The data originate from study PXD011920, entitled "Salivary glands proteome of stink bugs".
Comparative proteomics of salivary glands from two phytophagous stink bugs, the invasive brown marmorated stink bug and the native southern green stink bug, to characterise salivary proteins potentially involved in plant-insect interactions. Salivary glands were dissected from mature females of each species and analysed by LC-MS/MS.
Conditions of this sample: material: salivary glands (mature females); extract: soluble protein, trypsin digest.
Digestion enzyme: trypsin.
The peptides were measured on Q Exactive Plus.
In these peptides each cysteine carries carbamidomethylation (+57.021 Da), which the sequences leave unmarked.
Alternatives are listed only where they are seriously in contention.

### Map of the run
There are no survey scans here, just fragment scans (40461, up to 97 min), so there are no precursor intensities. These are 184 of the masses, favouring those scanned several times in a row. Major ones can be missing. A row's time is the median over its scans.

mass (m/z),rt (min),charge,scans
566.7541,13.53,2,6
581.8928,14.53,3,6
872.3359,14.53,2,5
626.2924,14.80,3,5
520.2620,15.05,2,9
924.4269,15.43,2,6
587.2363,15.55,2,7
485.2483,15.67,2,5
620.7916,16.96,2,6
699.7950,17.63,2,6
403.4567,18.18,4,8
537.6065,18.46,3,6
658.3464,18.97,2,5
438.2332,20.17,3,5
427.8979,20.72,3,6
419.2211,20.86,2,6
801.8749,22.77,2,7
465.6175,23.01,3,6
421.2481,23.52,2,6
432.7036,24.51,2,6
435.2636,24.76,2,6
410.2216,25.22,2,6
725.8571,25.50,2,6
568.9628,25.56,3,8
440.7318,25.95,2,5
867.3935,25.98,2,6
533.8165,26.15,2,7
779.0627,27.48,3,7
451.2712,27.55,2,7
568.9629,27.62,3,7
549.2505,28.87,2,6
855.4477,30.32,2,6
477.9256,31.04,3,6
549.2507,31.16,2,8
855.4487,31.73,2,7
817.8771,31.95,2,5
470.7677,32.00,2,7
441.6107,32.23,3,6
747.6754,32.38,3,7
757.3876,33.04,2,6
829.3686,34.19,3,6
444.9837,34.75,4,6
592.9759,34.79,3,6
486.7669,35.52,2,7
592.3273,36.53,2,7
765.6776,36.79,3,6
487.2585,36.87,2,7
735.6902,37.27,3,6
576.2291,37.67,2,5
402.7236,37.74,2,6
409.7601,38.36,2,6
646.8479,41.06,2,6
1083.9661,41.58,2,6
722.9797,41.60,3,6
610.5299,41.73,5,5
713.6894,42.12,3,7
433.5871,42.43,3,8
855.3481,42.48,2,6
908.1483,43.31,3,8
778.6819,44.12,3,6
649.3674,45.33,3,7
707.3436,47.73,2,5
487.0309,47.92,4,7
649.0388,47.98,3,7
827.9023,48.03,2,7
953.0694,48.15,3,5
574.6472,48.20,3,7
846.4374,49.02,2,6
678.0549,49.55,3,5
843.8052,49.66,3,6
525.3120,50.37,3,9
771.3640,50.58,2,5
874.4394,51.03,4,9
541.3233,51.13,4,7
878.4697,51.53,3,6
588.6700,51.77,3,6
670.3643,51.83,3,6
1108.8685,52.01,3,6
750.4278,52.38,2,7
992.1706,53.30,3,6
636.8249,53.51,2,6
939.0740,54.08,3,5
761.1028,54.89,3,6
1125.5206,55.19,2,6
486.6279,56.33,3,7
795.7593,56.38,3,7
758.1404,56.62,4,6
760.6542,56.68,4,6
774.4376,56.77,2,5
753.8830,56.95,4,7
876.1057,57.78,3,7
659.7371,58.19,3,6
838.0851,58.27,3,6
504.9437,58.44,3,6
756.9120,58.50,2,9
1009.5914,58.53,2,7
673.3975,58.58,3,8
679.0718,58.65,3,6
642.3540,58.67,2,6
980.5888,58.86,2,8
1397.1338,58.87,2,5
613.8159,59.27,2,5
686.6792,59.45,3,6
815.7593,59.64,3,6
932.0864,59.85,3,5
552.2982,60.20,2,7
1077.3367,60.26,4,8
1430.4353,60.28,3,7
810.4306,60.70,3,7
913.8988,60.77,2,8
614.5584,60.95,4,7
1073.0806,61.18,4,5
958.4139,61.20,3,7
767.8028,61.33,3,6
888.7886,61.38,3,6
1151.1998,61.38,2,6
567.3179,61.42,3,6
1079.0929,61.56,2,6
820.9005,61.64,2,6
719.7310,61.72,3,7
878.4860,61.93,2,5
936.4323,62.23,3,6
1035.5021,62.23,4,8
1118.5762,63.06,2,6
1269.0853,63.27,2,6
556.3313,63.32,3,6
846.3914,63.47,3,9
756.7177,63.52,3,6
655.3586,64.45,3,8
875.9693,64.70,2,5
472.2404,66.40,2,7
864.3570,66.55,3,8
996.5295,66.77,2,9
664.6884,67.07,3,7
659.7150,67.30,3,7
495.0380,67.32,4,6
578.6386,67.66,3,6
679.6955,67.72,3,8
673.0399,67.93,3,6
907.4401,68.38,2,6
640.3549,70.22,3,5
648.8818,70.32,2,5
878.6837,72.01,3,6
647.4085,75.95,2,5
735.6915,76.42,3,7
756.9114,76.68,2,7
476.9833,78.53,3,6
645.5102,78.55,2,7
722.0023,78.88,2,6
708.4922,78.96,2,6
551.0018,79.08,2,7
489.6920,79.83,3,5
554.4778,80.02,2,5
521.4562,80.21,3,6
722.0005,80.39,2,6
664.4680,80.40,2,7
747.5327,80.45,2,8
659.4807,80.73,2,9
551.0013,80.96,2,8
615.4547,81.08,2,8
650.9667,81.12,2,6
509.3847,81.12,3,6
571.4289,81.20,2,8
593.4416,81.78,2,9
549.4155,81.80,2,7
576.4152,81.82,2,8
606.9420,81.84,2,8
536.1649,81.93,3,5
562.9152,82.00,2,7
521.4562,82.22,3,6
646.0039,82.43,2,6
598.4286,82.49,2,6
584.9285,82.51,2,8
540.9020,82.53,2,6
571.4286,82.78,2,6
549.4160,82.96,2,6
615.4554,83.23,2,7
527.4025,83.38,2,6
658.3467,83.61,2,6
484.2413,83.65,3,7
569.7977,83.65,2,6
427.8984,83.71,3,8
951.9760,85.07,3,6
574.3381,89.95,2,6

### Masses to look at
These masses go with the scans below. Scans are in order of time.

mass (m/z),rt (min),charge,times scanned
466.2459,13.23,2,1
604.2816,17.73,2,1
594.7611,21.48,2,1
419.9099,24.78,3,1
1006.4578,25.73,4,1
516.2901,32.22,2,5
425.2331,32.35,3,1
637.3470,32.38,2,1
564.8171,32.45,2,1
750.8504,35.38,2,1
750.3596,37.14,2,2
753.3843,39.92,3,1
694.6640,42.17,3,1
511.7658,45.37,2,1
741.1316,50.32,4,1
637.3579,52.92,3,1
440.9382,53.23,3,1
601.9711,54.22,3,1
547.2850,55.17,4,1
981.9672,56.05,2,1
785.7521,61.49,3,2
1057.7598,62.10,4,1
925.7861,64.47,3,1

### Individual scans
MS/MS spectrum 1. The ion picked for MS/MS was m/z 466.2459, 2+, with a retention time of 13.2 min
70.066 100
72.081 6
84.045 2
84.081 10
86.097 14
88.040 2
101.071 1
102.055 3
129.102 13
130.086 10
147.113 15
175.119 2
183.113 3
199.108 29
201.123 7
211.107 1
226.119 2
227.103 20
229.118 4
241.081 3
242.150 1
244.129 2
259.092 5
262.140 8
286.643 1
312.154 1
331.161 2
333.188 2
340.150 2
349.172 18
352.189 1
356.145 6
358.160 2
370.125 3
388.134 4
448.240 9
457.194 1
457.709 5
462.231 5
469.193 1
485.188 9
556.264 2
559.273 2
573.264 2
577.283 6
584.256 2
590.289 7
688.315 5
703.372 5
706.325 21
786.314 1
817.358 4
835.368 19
Peak assignments: {"175.12": "y1", "333.19": "y3", "462.23": "y4", "590.29": "y5", "703.37": "y6", "352.19": "y6(2+)", "229.12": "b2", "573.26": "y5-NH3", "286.64": "y5-H2O(2+)", "211.11": "b2-H2O", "102.06": "a1", "201.12": "a2", "72.08": "imm. V", "84.05": "imm. E-H2O", "86.10": "imm. L/I", "101.07": "imm. Q"}
Interpretation: EVIQESAR
Match probability: 0.45
Other possibilities: EVLQESAR (prob. 0.45)
The I/L forms fit the peaks equally well.

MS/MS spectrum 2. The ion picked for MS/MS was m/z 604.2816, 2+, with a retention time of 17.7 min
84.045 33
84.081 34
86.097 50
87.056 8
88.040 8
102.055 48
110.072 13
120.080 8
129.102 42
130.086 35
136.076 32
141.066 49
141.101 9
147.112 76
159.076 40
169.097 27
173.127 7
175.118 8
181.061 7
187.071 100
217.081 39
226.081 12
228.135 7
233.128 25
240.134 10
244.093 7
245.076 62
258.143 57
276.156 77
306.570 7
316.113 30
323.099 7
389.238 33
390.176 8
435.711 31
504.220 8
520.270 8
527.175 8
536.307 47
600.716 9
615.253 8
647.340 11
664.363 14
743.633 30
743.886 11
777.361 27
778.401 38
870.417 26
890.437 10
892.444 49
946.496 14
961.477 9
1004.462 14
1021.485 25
Peak assignments: {"147.11": "y1", "276.16": "y2", "389.24": "y3", "536.31": "y4", "664.36": "y5", "778.40": "y6", "892.44": "y7", "1021.49": "y8", "187.07": "b2", "316.11": "b3", "129.10": "y1-H2O", "130.09": "y1-NH3", "258.14": "y2-H2O", "647.34": "y5-NH3", "1004.46": "y8-NH3", "527.18": "b5-NH3", "159.08": "a2", "217.08": "internal DE-CO", "226.08": "internal EN-H2O", "244.09": "internal EN", "245.08": "internal DE", "390.18": "internal NQF", "504.22": "internal NNQF", "84.05": "imm. E-H2O", "84.08": "imm. K-NH3", "86.10": "imm. L/I", "87.06": "imm. N", "88.04": "imm. D", "102.06": "imm. E", "120.08": "imm. F"}
Interpretation: ADENNQFIEK
Match probability: 0.99
Other possibilities: -

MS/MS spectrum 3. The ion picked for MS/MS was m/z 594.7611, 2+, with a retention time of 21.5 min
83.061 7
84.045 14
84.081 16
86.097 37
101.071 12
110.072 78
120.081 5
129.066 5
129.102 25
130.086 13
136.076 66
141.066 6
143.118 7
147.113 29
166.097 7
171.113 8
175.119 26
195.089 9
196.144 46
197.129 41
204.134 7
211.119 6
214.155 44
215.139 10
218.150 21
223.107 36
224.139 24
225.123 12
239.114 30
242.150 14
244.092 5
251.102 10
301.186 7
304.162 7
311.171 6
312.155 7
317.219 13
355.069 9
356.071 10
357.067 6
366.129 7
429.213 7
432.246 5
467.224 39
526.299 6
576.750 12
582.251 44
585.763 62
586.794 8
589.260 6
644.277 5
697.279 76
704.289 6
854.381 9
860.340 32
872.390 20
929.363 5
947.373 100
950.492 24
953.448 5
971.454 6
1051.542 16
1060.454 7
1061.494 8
Peak assignments: {"175.12": "y1", "304.16": "y2", "467.22": "y3", "582.25": "y4", "697.28": "y5", "860.34": "y6", "947.37": "y7", "1060.45": "y8", "242.15": "b2", "929.36": "y7-H2O", "224.14": "b2-H2O", "225.12": "b2-NH3", "311.17": "b3-H2O", "312.16": "b3-NH3", "589.26": "b5-H2O", "704.29": "b6-H2O", "101.07": "a1", "214.16": "a2", "301.19": "a3", "223.11": "internal SY-CO", "251.10": "internal SY", "366.13": "internal SYD", "84.05": "imm. E-H2O", "86.10": "imm. L/I", "136.08": "imm. Y"}
Interpretation: QLSYDDYER
Match probability: 0.99
Other possibilities: -

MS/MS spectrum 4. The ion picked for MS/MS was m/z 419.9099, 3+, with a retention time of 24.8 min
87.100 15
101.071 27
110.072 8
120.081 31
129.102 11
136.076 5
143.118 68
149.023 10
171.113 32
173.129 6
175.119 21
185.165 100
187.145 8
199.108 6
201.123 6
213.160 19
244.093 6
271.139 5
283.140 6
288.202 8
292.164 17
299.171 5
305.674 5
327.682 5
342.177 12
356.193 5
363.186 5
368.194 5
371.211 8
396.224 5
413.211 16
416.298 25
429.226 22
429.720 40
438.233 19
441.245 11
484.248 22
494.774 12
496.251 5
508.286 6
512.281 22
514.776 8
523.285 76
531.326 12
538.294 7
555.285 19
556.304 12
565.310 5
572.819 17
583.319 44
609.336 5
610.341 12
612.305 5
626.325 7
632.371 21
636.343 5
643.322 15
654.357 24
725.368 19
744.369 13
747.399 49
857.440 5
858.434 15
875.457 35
Peak assignments: {"175.12": "y1", "288.20": "y2", "416.30": "y3", "531.33": "y4", "632.37": "y5", "747.40": "y6", "875.46": "y7", "438.23": "y7(2+)", "494.77": "y8(2+)", "523.29": "y9(2+)", "572.82": "y10(2+)", "213.16": "b2", "857.44": "y7-H2O", "858.43": "y7-NH3", "429.23": "y7-H2O(2+)", "429.72": "y7-NH3(2+)", "514.78": "y9-NH3(2+)", "185.17": "a2", "143.12": "internal GL-CO", "171.11": "internal GL", "244.09": "internal QD", "299.17": "internal GLQ", "101.07": "imm. Q"}
Interpretation: LVGLQDTDKLR
Match probability: 0.99
Other possibilities: -

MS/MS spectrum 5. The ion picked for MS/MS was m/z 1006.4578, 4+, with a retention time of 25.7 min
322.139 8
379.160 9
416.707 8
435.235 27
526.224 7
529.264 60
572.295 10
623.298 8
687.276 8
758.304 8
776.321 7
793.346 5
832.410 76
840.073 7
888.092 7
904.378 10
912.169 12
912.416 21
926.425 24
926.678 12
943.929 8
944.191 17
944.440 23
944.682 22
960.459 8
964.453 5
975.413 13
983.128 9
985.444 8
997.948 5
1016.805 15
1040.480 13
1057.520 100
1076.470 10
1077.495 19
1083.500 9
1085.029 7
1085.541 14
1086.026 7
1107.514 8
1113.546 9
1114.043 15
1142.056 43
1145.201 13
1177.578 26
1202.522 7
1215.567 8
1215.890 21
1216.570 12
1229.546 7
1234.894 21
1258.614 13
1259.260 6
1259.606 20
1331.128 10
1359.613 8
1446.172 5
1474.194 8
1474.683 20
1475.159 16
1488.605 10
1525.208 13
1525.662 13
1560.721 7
Peak assignments: {"435.24": "y3", "572.30": "y4", "832.41": "y6", "416.71": "y6(2+)", "960.46": "y7", "1057.52": "y8", "529.26": "y8(2+)", "623.30": "y10(2+)", "1085.03": "y18(2+)", "1113.55": "y19(2+)", "1142.06": "y20(2+)", "1177.58": "y21(2+)", "1331.13": "y24(2+)", "1474.19": "y28(2+)", "983.13": "y28(3+)", "1016.81": "y29(3+)", "1040.48": "y30(3+)", "1215.57": "y36(3+)", "943.93": "y38(4+)", "322.14": "b3", "379.16": "b4", "776.32": "b9", "904.38": "b10", "975.41": "b11", "1076.47": "b12", "1202.52": "b27(2+)", "687.28": "b8-H2O", "758.30": "b9-H2O", "1488.61": "b18-H2O", "1475.16": "b32-NH3(2+)", "526.22": "internal PDGGAQ", "1114.04": "y19(2+) iso1"}
Interpretation: SYAGPDGGAQATGGGDGSYAGGPQRPAPYNSTPQPYHPYR
Match probability: 0.90
Other possibilities: -

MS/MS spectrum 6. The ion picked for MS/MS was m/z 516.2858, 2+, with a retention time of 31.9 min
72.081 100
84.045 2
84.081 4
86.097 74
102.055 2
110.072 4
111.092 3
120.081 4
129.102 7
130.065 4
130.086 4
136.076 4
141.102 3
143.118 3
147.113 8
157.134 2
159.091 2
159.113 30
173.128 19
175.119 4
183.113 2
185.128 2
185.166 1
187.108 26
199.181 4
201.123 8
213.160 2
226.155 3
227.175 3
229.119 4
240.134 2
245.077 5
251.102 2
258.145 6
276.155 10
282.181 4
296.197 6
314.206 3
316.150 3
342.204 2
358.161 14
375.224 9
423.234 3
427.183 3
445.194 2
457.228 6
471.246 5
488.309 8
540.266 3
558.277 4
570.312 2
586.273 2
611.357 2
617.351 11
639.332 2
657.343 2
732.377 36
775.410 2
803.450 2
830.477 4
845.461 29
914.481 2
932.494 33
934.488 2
Peak assignments: {"147.11": "y1", "276.16": "y2", "375.22": "y3", "488.31": "y4", "617.35": "y5", "732.38": "y6", "845.46": "y7", "423.23": "y7(2+)", "932.49": "y8", "187.11": "b2", "657.34": "b6", "129.10": "y1-H2O", "130.09": "y1-NH3", "258.15": "y2-H2O", "914.48": "y8-H2O", "282.18": "b3-H2O", "639.33": "b6-H2O", "159.11": "a2", "173.13": "internal SI-CO", "183.11": "internal SI-H2O", "185.17": "internal LV-CO", "201.12": "internal SI", "213.16": "internal LV", "229.12": "internal ID", "245.08": "internal DE", "316.15": "internal SID", "342.20": "internal ELV", "358.16": "internal IDE", "445.19": "internal SIDE", "457.23": "internal DELV", "471.25": "internal IDEL", "72.08": "imm. V", "84.05": "imm. E-H2O", "84.08": "imm. K-NH3", "86.10": "imm. L/I", "102.06": "imm. E"}
Interpretation: VSIDELVEK
Match probability: 0.99
Other possibilities: -

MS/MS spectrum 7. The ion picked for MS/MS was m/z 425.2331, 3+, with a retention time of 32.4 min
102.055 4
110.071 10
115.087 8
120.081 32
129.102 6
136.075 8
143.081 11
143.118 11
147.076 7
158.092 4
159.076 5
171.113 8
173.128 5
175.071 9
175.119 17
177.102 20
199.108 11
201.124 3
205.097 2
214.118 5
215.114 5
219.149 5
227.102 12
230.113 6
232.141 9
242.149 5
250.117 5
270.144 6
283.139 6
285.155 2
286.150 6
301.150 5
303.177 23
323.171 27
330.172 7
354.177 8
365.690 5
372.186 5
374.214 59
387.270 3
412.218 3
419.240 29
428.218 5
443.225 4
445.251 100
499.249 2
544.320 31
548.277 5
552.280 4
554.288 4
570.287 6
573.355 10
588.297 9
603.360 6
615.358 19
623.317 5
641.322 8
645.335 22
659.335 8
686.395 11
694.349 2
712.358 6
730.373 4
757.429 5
Peak assignments: {"175.12": "y1", "232.14": "y2", "303.18": "y3", "374.21": "y4", "445.25": "y5", "544.32": "y6", "615.36": "y7", "686.40": "y8", "757.43": "y9", "175.07": "b2", "588.30": "b7", "659.34": "b8", "730.37": "b9", "158.09": "y1-NH3", "215.11": "y2-NH3", "286.15": "y3-NH3", "270.14": "b3-H2O", "428.22": "b5-H2O", "499.25": "b6-H2O", "570.29": "b7-H2O", "641.32": "b8-H2O", "712.36": "b9-H2O", "147.08": "a2", "115.09": "internal AA-CO", "143.08": "internal AA", "143.12": "internal AV-CO", "159.08": "internal SA", "171.11": "internal AV", "173.13": "internal SI-CO", "201.12": "internal SI", "214.12": "internal AAA", "230.11": "internal SAA", "242.15": "internal AAV", "285.16": "internal AAAA", "301.15": "internal SAAA"}
Interpretation: SSISAAAAAVAAAGR
Match probability: 0.99
Other possibilities: -

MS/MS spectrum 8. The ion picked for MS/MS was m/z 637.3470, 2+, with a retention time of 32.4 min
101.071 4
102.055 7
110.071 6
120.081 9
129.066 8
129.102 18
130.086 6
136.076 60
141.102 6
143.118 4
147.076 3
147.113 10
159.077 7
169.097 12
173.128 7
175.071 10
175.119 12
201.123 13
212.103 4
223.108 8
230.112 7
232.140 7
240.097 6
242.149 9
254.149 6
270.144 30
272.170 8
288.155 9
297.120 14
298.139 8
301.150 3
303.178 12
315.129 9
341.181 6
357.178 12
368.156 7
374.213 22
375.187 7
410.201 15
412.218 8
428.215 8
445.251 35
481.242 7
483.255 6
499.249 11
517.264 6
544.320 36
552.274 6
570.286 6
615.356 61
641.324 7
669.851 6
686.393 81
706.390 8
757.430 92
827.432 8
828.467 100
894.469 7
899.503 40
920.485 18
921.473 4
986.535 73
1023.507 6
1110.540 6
The same neutral mass as scan 7, in a different charge state and at about the same time. Shared peaks include scan 7's y2, y3, y4, y5, y6, y7, y8 and y9.
Peak assignments: {"175.12": "y1", "232.14": "y2", "303.18": "y3", "374.21": "y4", "445.25": "y5", "544.32": "y6", "615.36": "y7", "686.39": "y8", "757.43": "y9", "828.47": "y10", "899.50": "y11", "986.54": "y12", "175.07": "b2", "288.16": "b3", "375.19": "b4", "517.26": "b6", "270.14": "b3-H2O", "357.18": "b4-H2O", "428.22": "b5-H2O", "499.25": "b6-H2O", "570.29": "b7-H2O", "641.32": "b8-H2O", "147.08": "a2", "101.07": "internal AG-CO", "129.07": "internal AG", "159.08": "internal SA", "173.13": "internal SI-CO", "201.12": "internal SI", "212.10": "internal SAA-H2O", "230.11": "internal SAA", "242.15": "internal AAV", "301.15": "internal SAAA"}
Interpretation: SSISAAAAAVAAAGR
Match probability: 0.99
Other possibilities: -

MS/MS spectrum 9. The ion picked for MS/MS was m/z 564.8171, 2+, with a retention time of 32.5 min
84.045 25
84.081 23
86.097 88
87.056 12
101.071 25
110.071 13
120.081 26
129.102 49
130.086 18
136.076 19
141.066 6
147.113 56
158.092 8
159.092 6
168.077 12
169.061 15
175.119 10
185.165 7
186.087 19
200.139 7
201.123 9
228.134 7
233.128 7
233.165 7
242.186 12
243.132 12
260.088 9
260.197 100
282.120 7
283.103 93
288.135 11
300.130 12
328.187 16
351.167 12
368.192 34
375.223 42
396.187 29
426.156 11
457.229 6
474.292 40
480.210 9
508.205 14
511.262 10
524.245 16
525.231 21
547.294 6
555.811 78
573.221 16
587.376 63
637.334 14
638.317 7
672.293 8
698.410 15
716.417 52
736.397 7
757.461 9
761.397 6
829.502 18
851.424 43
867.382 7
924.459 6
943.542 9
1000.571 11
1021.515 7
Peak assignments: {"147.11": "y1", "260.20": "y2", "375.22": "y3", "474.29": "y4", "587.38": "y5", "716.42": "y6", "829.50": "y7", "943.54": "y8", "1000.57": "y9", "186.09": "b2", "300.13": "b3", "129.10": "y1-H2O", "130.09": "y1-NH3", "242.19": "y2-H2O", "698.41": "y6-H2O", "168.08": "b2-H2O", "169.06": "b2-NH3", "282.12": "b3-H2O", "283.10": "b3-NH3", "396.19": "b4-NH3", "524.25": "b5-H2O", "525.23": "b5-NH3", "637.33": "b6-H2O", "638.32": "b6-NH3", "736.40": "b7-H2O", "851.42": "b8-H2O", "101.07": "a1", "158.09": "a2", "555.81": "precursor-H2O(2+)", "200.14": "internal NL-CO", "228.13": "internal NL", "243.13": "internal LE", "328.19": "internal IVD", "457.23": "internal EIVD", "84.05": "imm. E-H2O", "84.08": "imm. K-NH3", "86.10": "imm. L/I", "87.06": "imm. N"}
Interpretation: QGNLEIVDLK
Match probability: 0.99
Other possibilities: -

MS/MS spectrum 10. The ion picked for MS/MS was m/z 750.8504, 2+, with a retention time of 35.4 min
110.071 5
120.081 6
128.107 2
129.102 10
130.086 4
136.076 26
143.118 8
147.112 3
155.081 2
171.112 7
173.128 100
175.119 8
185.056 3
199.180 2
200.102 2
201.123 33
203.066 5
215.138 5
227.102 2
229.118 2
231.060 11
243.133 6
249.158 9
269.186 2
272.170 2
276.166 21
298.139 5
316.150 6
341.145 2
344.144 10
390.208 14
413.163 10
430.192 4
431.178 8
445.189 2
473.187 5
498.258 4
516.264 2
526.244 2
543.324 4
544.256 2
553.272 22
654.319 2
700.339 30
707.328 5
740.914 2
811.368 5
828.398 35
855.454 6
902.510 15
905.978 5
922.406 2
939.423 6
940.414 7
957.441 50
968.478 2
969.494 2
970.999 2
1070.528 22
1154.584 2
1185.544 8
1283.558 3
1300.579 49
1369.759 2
Peak assignments: {"175.12": "y1", "276.17": "y2", "390.21": "y3", "553.27": "y4", "700.34": "y5", "828.40": "y6", "957.44": "y7", "1070.53": "y8", "1185.54": "y9", "1300.58": "y10", "707.33": "y11(2+)", "201.12": "b2", "316.15": "b3", "431.18": "b4", "544.26": "b5", "811.37": "y6-NH3", "939.42": "y7-H2O", "940.41": "y7-NH3", "1283.56": "y10-NH3", "298.14": "b3-H2O", "413.16": "b4-H2O", "526.24": "b5-H2O", "173.13": "a2", "516.26": "a5", "203.07": "internal N[Deamidated]D-CO", "215.14": "internal IE-CO", "229.12": "internal LN[Deamidated]", "231.06": "internal N[Deamidated]D", "243.13": "internal IE", "344.14": "internal LN[Deamidated]D", "473.19": "internal N[Deamidated]DIE", "120.08": "imm. F", "136.08": "imm. Y"}
Interpretation: SLN[Deamidated]DIEQFYNTR
Match probability: 0.99
Other possibilities: -

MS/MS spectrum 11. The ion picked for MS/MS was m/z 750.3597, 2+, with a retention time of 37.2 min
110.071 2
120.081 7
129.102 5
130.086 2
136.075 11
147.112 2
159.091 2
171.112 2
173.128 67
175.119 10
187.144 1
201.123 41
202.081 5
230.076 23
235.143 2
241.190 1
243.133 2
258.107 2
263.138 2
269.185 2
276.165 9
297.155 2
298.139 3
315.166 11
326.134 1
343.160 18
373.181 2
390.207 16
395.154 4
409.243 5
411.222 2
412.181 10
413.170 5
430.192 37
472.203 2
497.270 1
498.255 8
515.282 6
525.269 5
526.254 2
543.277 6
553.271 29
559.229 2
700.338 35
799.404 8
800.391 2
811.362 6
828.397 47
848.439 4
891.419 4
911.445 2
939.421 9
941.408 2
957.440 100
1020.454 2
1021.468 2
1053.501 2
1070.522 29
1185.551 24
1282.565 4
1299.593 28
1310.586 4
Relative to scan 10, this peptide measures about 0.98 Da lighter. The peaks in common include scan 10's y2, y3, y4, y5, y6, y7, y8 and y9. Moved by the same mass: that scan's b3 to 315.17, b4 to 430.19, b5 to 543.28, y10 to 1299.59.
Peak assignments: {"175.12": "y1", "276.17": "y2", "390.21": "y3", "553.27": "y4", "700.34": "y5", "828.40": "y6", "957.44": "y7", "1070.52": "y8", "1185.55": "y9", "1299.59": "y10", "201.12": "b2", "315.17": "b3", "430.19": "b4", "543.28": "b5", "373.18": "y3-NH3", "939.42": "y7-H2O", "1053.50": "y8-NH3", "1282.57": "y10-NH3", "297.16": "b3-H2O", "298.14": "b3-NH3", "412.18": "b4-H2O", "413.17": "b4-NH3", "525.27": "b5-H2O", "526.25": "b5-NH3", "173.13": "a2", "515.28": "a5", "202.08": "internal ND-CO", "230.08": "internal ND", "243.13": "internal IE", "258.11": "internal EQ", "343.16": "internal LND", "472.20": "internal NDIE", "120.08": "imm. F", "136.08": "imm. Y"}
Interpretation: SLNDIEQFYNTR
Match probability: 0.99
Other possibilities: -

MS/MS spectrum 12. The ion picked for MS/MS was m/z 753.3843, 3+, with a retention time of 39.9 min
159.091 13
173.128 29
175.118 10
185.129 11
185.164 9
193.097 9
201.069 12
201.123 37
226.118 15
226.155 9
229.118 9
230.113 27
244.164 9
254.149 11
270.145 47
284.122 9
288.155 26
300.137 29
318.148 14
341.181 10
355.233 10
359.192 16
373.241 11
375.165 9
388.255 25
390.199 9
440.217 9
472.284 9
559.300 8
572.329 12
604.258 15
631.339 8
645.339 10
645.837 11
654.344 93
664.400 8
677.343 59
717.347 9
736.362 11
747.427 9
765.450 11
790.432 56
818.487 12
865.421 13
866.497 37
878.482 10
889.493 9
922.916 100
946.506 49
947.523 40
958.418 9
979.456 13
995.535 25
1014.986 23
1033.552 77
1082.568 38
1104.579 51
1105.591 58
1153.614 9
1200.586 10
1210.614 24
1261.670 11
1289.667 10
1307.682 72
Peak assignments: {"388.26": "y4", "664.40": "y6", "765.45": "y7", "866.50": "y8", "995.54": "y9", "1082.57": "y10", "1153.61": "y11", "1307.68": "y13", "654.34": "y13(2+)", "318.15": "b3", "1289.67": "y13-H2O", "645.34": "y13-H2O(2+)", "645.84": "y13-NH3(2+)", "201.07": "b2-H2O", "300.14": "b3-H2O", "226.12": "internal PGA", "355.23": "internal IAAV"}
Interpretation: MSVIAGYTQPGASETTYIAAVK
Match probability: 0.99
Other possibilities: -
Likely co-fragmented peptide: LSSLASGVISSIQDK (2+), giving b2 201.12, b3 288.16, y3 390.20, y6 677.34, y7 790.43, y8 889.49, y10 1033.55

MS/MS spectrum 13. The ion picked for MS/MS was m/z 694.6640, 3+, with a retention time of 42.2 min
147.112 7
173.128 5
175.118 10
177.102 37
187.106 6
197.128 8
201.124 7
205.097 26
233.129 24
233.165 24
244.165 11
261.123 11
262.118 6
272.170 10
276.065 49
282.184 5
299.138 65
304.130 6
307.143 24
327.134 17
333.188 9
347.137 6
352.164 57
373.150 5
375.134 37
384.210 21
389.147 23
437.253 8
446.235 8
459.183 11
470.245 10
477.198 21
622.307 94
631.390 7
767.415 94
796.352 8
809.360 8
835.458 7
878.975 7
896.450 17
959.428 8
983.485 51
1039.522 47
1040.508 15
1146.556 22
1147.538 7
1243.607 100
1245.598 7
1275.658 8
Peak assignments: {"175.12": "y1", "333.19": "y3", "470.25": "y4", "767.42": "y7", "384.21": "y7(2+)", "896.45": "y8", "983.49": "y9", "1146.56": "y10", "1243.61": "y11", "622.31": "y11(2+)", "809.36": "y14(2+)", "205.10": "b2", "352.16": "b3", "177.10": "a2", "173.13": "internal SI-CO", "197.13": "internal VP", "201.12": "internal SI", "233.13": "internal PY-CO", "261.12": "internal PY", "276.07": "internal CD", "375.13": "internal CDV", "389.15": "internal ICD", "477.20": "internal PYSE"}
Interpretation: GFFICDVPYSEPSIHTGR
Match probability: 0.99
Other possibilities: -

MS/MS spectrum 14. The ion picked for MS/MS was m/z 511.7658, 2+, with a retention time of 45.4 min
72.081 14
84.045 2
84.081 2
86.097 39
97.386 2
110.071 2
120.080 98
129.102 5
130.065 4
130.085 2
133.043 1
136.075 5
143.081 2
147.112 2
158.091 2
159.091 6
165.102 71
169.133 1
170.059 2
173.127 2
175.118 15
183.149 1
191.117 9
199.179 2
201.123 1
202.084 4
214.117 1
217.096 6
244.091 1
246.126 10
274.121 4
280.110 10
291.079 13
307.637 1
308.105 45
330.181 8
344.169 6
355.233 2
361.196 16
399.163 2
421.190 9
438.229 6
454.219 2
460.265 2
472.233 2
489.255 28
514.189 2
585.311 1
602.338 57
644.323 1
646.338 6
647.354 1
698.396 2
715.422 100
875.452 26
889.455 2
Peak assignments: {"175.12": "y1", "361.20": "y2", "489.26": "y3", "602.34": "y4", "715.42": "y5", "875.45": "y6", "438.23": "y6(2+)", "308.11": "b2", "421.19": "b3", "158.09": "y1-NH3", "344.17": "y2-NH3", "472.23": "y3-NH3", "585.31": "y4-NH3", "698.40": "y5-NH3", "644.32": "b5-H2O", "280.11": "a2", "246.13": "internal CL-CO", "274.12": "internal CL", "355.23": "internal LLQ", "84.05": "imm. Q-NH3", "86.10": "imm. L/I", "120.08": "imm. F", "133.04": "imm. C(cam)", "159.09": "imm. W"}
Interpretation: FCLLQWR
Match probability: 0.99
Other possibilities: -

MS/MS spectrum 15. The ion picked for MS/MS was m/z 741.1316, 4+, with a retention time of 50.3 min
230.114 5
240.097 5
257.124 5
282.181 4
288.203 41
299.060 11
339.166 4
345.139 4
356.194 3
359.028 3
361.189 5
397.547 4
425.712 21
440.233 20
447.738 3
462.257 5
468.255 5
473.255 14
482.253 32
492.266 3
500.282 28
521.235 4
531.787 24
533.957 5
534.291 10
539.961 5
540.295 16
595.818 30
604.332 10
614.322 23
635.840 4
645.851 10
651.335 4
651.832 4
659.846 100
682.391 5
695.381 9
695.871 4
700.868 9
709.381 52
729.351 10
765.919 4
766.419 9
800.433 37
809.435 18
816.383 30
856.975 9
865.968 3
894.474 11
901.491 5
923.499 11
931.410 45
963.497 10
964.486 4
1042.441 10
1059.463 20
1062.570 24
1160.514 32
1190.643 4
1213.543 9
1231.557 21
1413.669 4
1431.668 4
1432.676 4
Peak assignments: {"288.20": "y2", "500.28": "y4", "614.32": "y5", "729.35": "y6", "816.38": "y7", "931.41": "y8", "1059.46": "y9", "1160.51": "y10", "1231.56": "y11", "1431.67": "y13", "492.27": "b4", "361.19": "b6(2+)", "425.71": "b7(2+)", "963.50": "b8", "482.25": "b8(2+)", "1062.57": "b9", "531.79": "b9(2+)", "595.82": "b10(2+)", "397.55": "b10(3+)", "659.85": "b11(2+)", "440.23": "b11(3+)", "709.38": "b12(2+)", "473.26": "b12(3+)", "765.92": "b13(2+)", "809.44": "b14(2+)", "539.96": "b14(3+)", "901.49": "b16(2+)", "1042.44": "y9-NH3", "521.24": "y9-H2O(2+)", "1213.54": "y11-H2O", "1413.67": "y13-H2O", "651.34": "b11-NH3(2+)", "700.87": "b12-NH3(2+)", "800.43": "b14-H2O(2+)", "856.98": "b15-H2O(2+)", "230.11": "internal TQ", "257.12": "internal QQ", "345.14": "internal TQD", "356.19": "internal VQQ", "651.83": "b11-NH3(2+) iso1", "1432.68": "y13 iso1"}
Interpretation: RPTHTQELVQQVLSLATQDSDNPDLR
Match probability: 0.99
Other possibilities: -

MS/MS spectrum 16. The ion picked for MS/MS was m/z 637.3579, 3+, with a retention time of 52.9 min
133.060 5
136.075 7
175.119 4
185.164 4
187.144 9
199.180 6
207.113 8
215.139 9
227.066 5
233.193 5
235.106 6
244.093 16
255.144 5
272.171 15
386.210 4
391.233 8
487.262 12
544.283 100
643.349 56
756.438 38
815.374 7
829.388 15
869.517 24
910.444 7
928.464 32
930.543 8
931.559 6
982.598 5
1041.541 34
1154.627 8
Peak assignments: {"175.12": "y1", "272.17": "y2", "386.21": "y3", "487.26": "y4", "544.28": "y5", "982.60": "y9", "215.14": "b2", "829.39": "b8", "928.46": "b9", "255.14": "y2-NH3", "910.44": "b9-H2O", "187.14": "a2"}
Interpretation: ITGIEEADVVLLIGTNPR
Match probability: 0.80
Other possibilities: ITGIEEADVLVLIGTNPR (prob. 0.10)
Two adjacent residues could be the other way round.

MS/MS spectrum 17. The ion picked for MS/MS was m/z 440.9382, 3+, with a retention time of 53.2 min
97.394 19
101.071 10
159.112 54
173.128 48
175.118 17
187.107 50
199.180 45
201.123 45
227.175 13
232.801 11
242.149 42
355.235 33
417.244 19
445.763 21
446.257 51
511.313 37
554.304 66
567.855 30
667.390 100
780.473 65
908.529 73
Peak assignments: {"175.12": "y1", "417.24": "y3", "554.30": "y4", "667.39": "y5", "780.47": "y6", "908.53": "y7", "511.31": "y8(2+)", "567.86": "y9(2+)", "187.11": "b2", "445.76": "y7-H2O(2+)", "446.26": "y7-NH3(2+)", "159.11": "a2", "173.13": "internal SL-CO", "199.18": "internal LL-CO", "201.12": "internal SL", "227.18": "internal LL", "242.15": "internal LQ", "355.24": "internal LLQ", "101.07": "imm. Q"}
Interpretation: VSLLQILHLER
Match probability: 0.99
Other possibilities: -

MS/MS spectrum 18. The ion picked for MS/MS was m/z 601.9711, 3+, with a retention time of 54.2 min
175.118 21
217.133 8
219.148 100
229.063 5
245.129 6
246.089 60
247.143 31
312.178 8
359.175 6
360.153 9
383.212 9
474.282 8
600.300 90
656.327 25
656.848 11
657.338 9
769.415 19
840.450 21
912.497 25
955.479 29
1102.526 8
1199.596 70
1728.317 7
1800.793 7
Peak assignments: {"175.12": "y1", "312.18": "y2", "383.21": "y3", "656.33": "y5", "769.42": "y6", "840.45": "y7", "955.48": "y8", "1199.60": "y10", "600.30": "y10(2+)", "656.85": "y11(2+)", "247.14": "b2", "219.15": "a2", "217.13": "internal PF-CO", "245.13": "internal PF", "246.09": "internal MN", "359.18": "internal MNL", "360.15": "internal PFD"}
Interpretation: FVMNLPFDALCIAHR
Match probability: 0.99
Other possibilities: -

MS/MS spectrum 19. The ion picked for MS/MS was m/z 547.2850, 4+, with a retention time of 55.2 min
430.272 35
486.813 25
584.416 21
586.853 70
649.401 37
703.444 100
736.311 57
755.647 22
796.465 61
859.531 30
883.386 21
Peak assignments: {"703.44": "y6", "859.53": "y8", "430.27": "y8(2+)", "486.81": "y9(2+)", "586.85": "y11(2+)", "736.31": "b6", "883.39": "b7"}
Interpretation: SEKFDEFMEALGVSLVTRK
Match probability: 0.90
Other possibilities: -

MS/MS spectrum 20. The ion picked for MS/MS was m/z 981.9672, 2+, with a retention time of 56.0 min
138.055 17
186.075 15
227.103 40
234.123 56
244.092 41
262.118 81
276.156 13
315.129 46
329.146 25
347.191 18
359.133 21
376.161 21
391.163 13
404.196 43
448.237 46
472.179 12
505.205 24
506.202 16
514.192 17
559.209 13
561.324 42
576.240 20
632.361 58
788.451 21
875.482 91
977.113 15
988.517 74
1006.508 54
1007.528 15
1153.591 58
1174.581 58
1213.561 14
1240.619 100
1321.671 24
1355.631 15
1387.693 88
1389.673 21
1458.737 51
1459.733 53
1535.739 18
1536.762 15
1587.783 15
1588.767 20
Peak assignments: {"276.16": "y2", "347.19": "y3", "448.24": "y4", "561.32": "y5", "632.36": "y6", "788.45": "y8", "875.48": "y9", "1153.59": "y11", "1240.62": "y12", "1387.69": "y13", "1458.74": "y14", "1587.78": "y15", "262.12": "b2", "376.16": "b3", "505.21": "b4", "576.24": "b5", "988.52": "y10-H2O", "359.13": "b3-NH3", "559.21": "b5-NH3", "234.12": "a2", "244.09": "internal NE", "315.13": "internal NEA", "391.16": "internal FNE", "1459.73": "y14 iso1"}
Interpretation: NFNEAFSFMSGVALTAEK
Match probability: 0.99
Other possibilities: -

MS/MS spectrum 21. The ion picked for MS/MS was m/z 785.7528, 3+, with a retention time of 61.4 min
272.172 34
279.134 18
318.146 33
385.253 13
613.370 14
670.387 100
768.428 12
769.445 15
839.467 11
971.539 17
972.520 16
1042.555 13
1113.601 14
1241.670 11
Peak assignments: {"272.17": "y2", "385.25": "y3", "613.37": "y5", "670.39": "y6", "769.45": "y7", "971.54": "y9", "1042.56": "y10", "1113.60": "y11", "1241.67": "y12", "318.15": "b3"}
Interpretation: SVMVEPGTTVLQAAAMVGVEIPR
Match probability: 0.90
Other possibilities: -

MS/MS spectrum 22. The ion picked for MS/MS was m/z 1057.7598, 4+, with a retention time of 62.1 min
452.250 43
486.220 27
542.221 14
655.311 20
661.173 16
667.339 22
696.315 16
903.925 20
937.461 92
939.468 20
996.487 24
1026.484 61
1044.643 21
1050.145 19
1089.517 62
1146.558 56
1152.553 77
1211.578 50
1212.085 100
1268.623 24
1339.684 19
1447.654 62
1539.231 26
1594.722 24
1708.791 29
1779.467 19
Peak assignments: {"452.25": "y4", "696.32": "y6", "1447.65": "y13", "1594.72": "y14", "903.93": "y16(2+)", "939.47": "y17(2+)", "996.49": "y18(2+)", "1089.52": "y19(2+)", "1211.58": "y21(2+)", "486.22": "b4", "937.46": "b9", "1152.55": "b12", "542.22": "internal PTDNN", "1212.09": "y21(2+) iso1"}
Interpretation: LQEDPPTGVSGAPTDNNIMIWNAVIFGPHDTPFEDGTFK
Match probability: 0.90
Other possibilities: -

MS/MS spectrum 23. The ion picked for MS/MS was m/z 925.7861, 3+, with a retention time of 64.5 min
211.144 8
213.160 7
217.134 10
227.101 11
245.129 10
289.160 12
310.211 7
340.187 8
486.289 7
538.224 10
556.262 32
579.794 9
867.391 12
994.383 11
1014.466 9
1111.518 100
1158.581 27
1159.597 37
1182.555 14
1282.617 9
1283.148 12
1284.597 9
Peak assignments: {"289.16": "y2", "867.39": "y7", "1014.47": "y8", "1111.52": "y9", "556.26": "y9(2+)", "1182.56": "y10", "538.22": "b4", "1284.60": "b10", "211.14": "internal PL", "213.16": "internal VI", "217.13": "internal PF-CO", "227.10": "internal EP", "245.13": "internal PF", "310.21": "internal PVI", "340.19": "internal PLE"}
Interpretation: FFNEPFPLEYPVIAPFYSNVDNR
Match probability: 0.90
Other possibilities: -

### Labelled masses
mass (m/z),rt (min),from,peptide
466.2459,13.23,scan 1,EVIQESAR (I or L uncertain)
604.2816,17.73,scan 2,ADENNQFIEK
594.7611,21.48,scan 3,QLSYDDYER
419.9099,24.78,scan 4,LVGLQDTDKLR
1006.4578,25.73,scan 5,SYAGPDGGAQATGGGDGSYAGGPQRPAPYNSTPQPYHPYR
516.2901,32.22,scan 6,VSIDELVEK
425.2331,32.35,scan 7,SSISAAAAAVAAAGR
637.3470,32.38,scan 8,SSISAAAAAVAAAGR
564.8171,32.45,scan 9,QGNLEIVDLK
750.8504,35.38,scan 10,SLN[Deamidated]DIEQFYNTR
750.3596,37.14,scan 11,SLNDIEQFYNTR
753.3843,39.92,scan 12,MSVIAGYTQPGASETTYIAAVK
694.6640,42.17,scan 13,GFFICDVPYSEPSIHTGR
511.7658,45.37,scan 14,FCLLQWR
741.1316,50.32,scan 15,RPTHTQELVQQVLSLATQDSDNPDLR
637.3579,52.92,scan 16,ITGIEEADVVLLIGTNPR (uncertain)
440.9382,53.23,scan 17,VSLLQILHLER
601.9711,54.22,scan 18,FVMNLPFDALCIAHR
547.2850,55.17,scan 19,SEKFDEFMEALGVSLVTRK
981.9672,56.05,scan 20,NFNEAFSFMSGVALTAEK
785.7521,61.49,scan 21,SVMVEPGTTVLQAAAMVGVEIPR
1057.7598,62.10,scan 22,LQEDPPTGVSGAPTDNNIMIWNAVIFGPHDTPFEDGTFK
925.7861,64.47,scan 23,FFNEPFPLEYPVIAPFYSNVDNR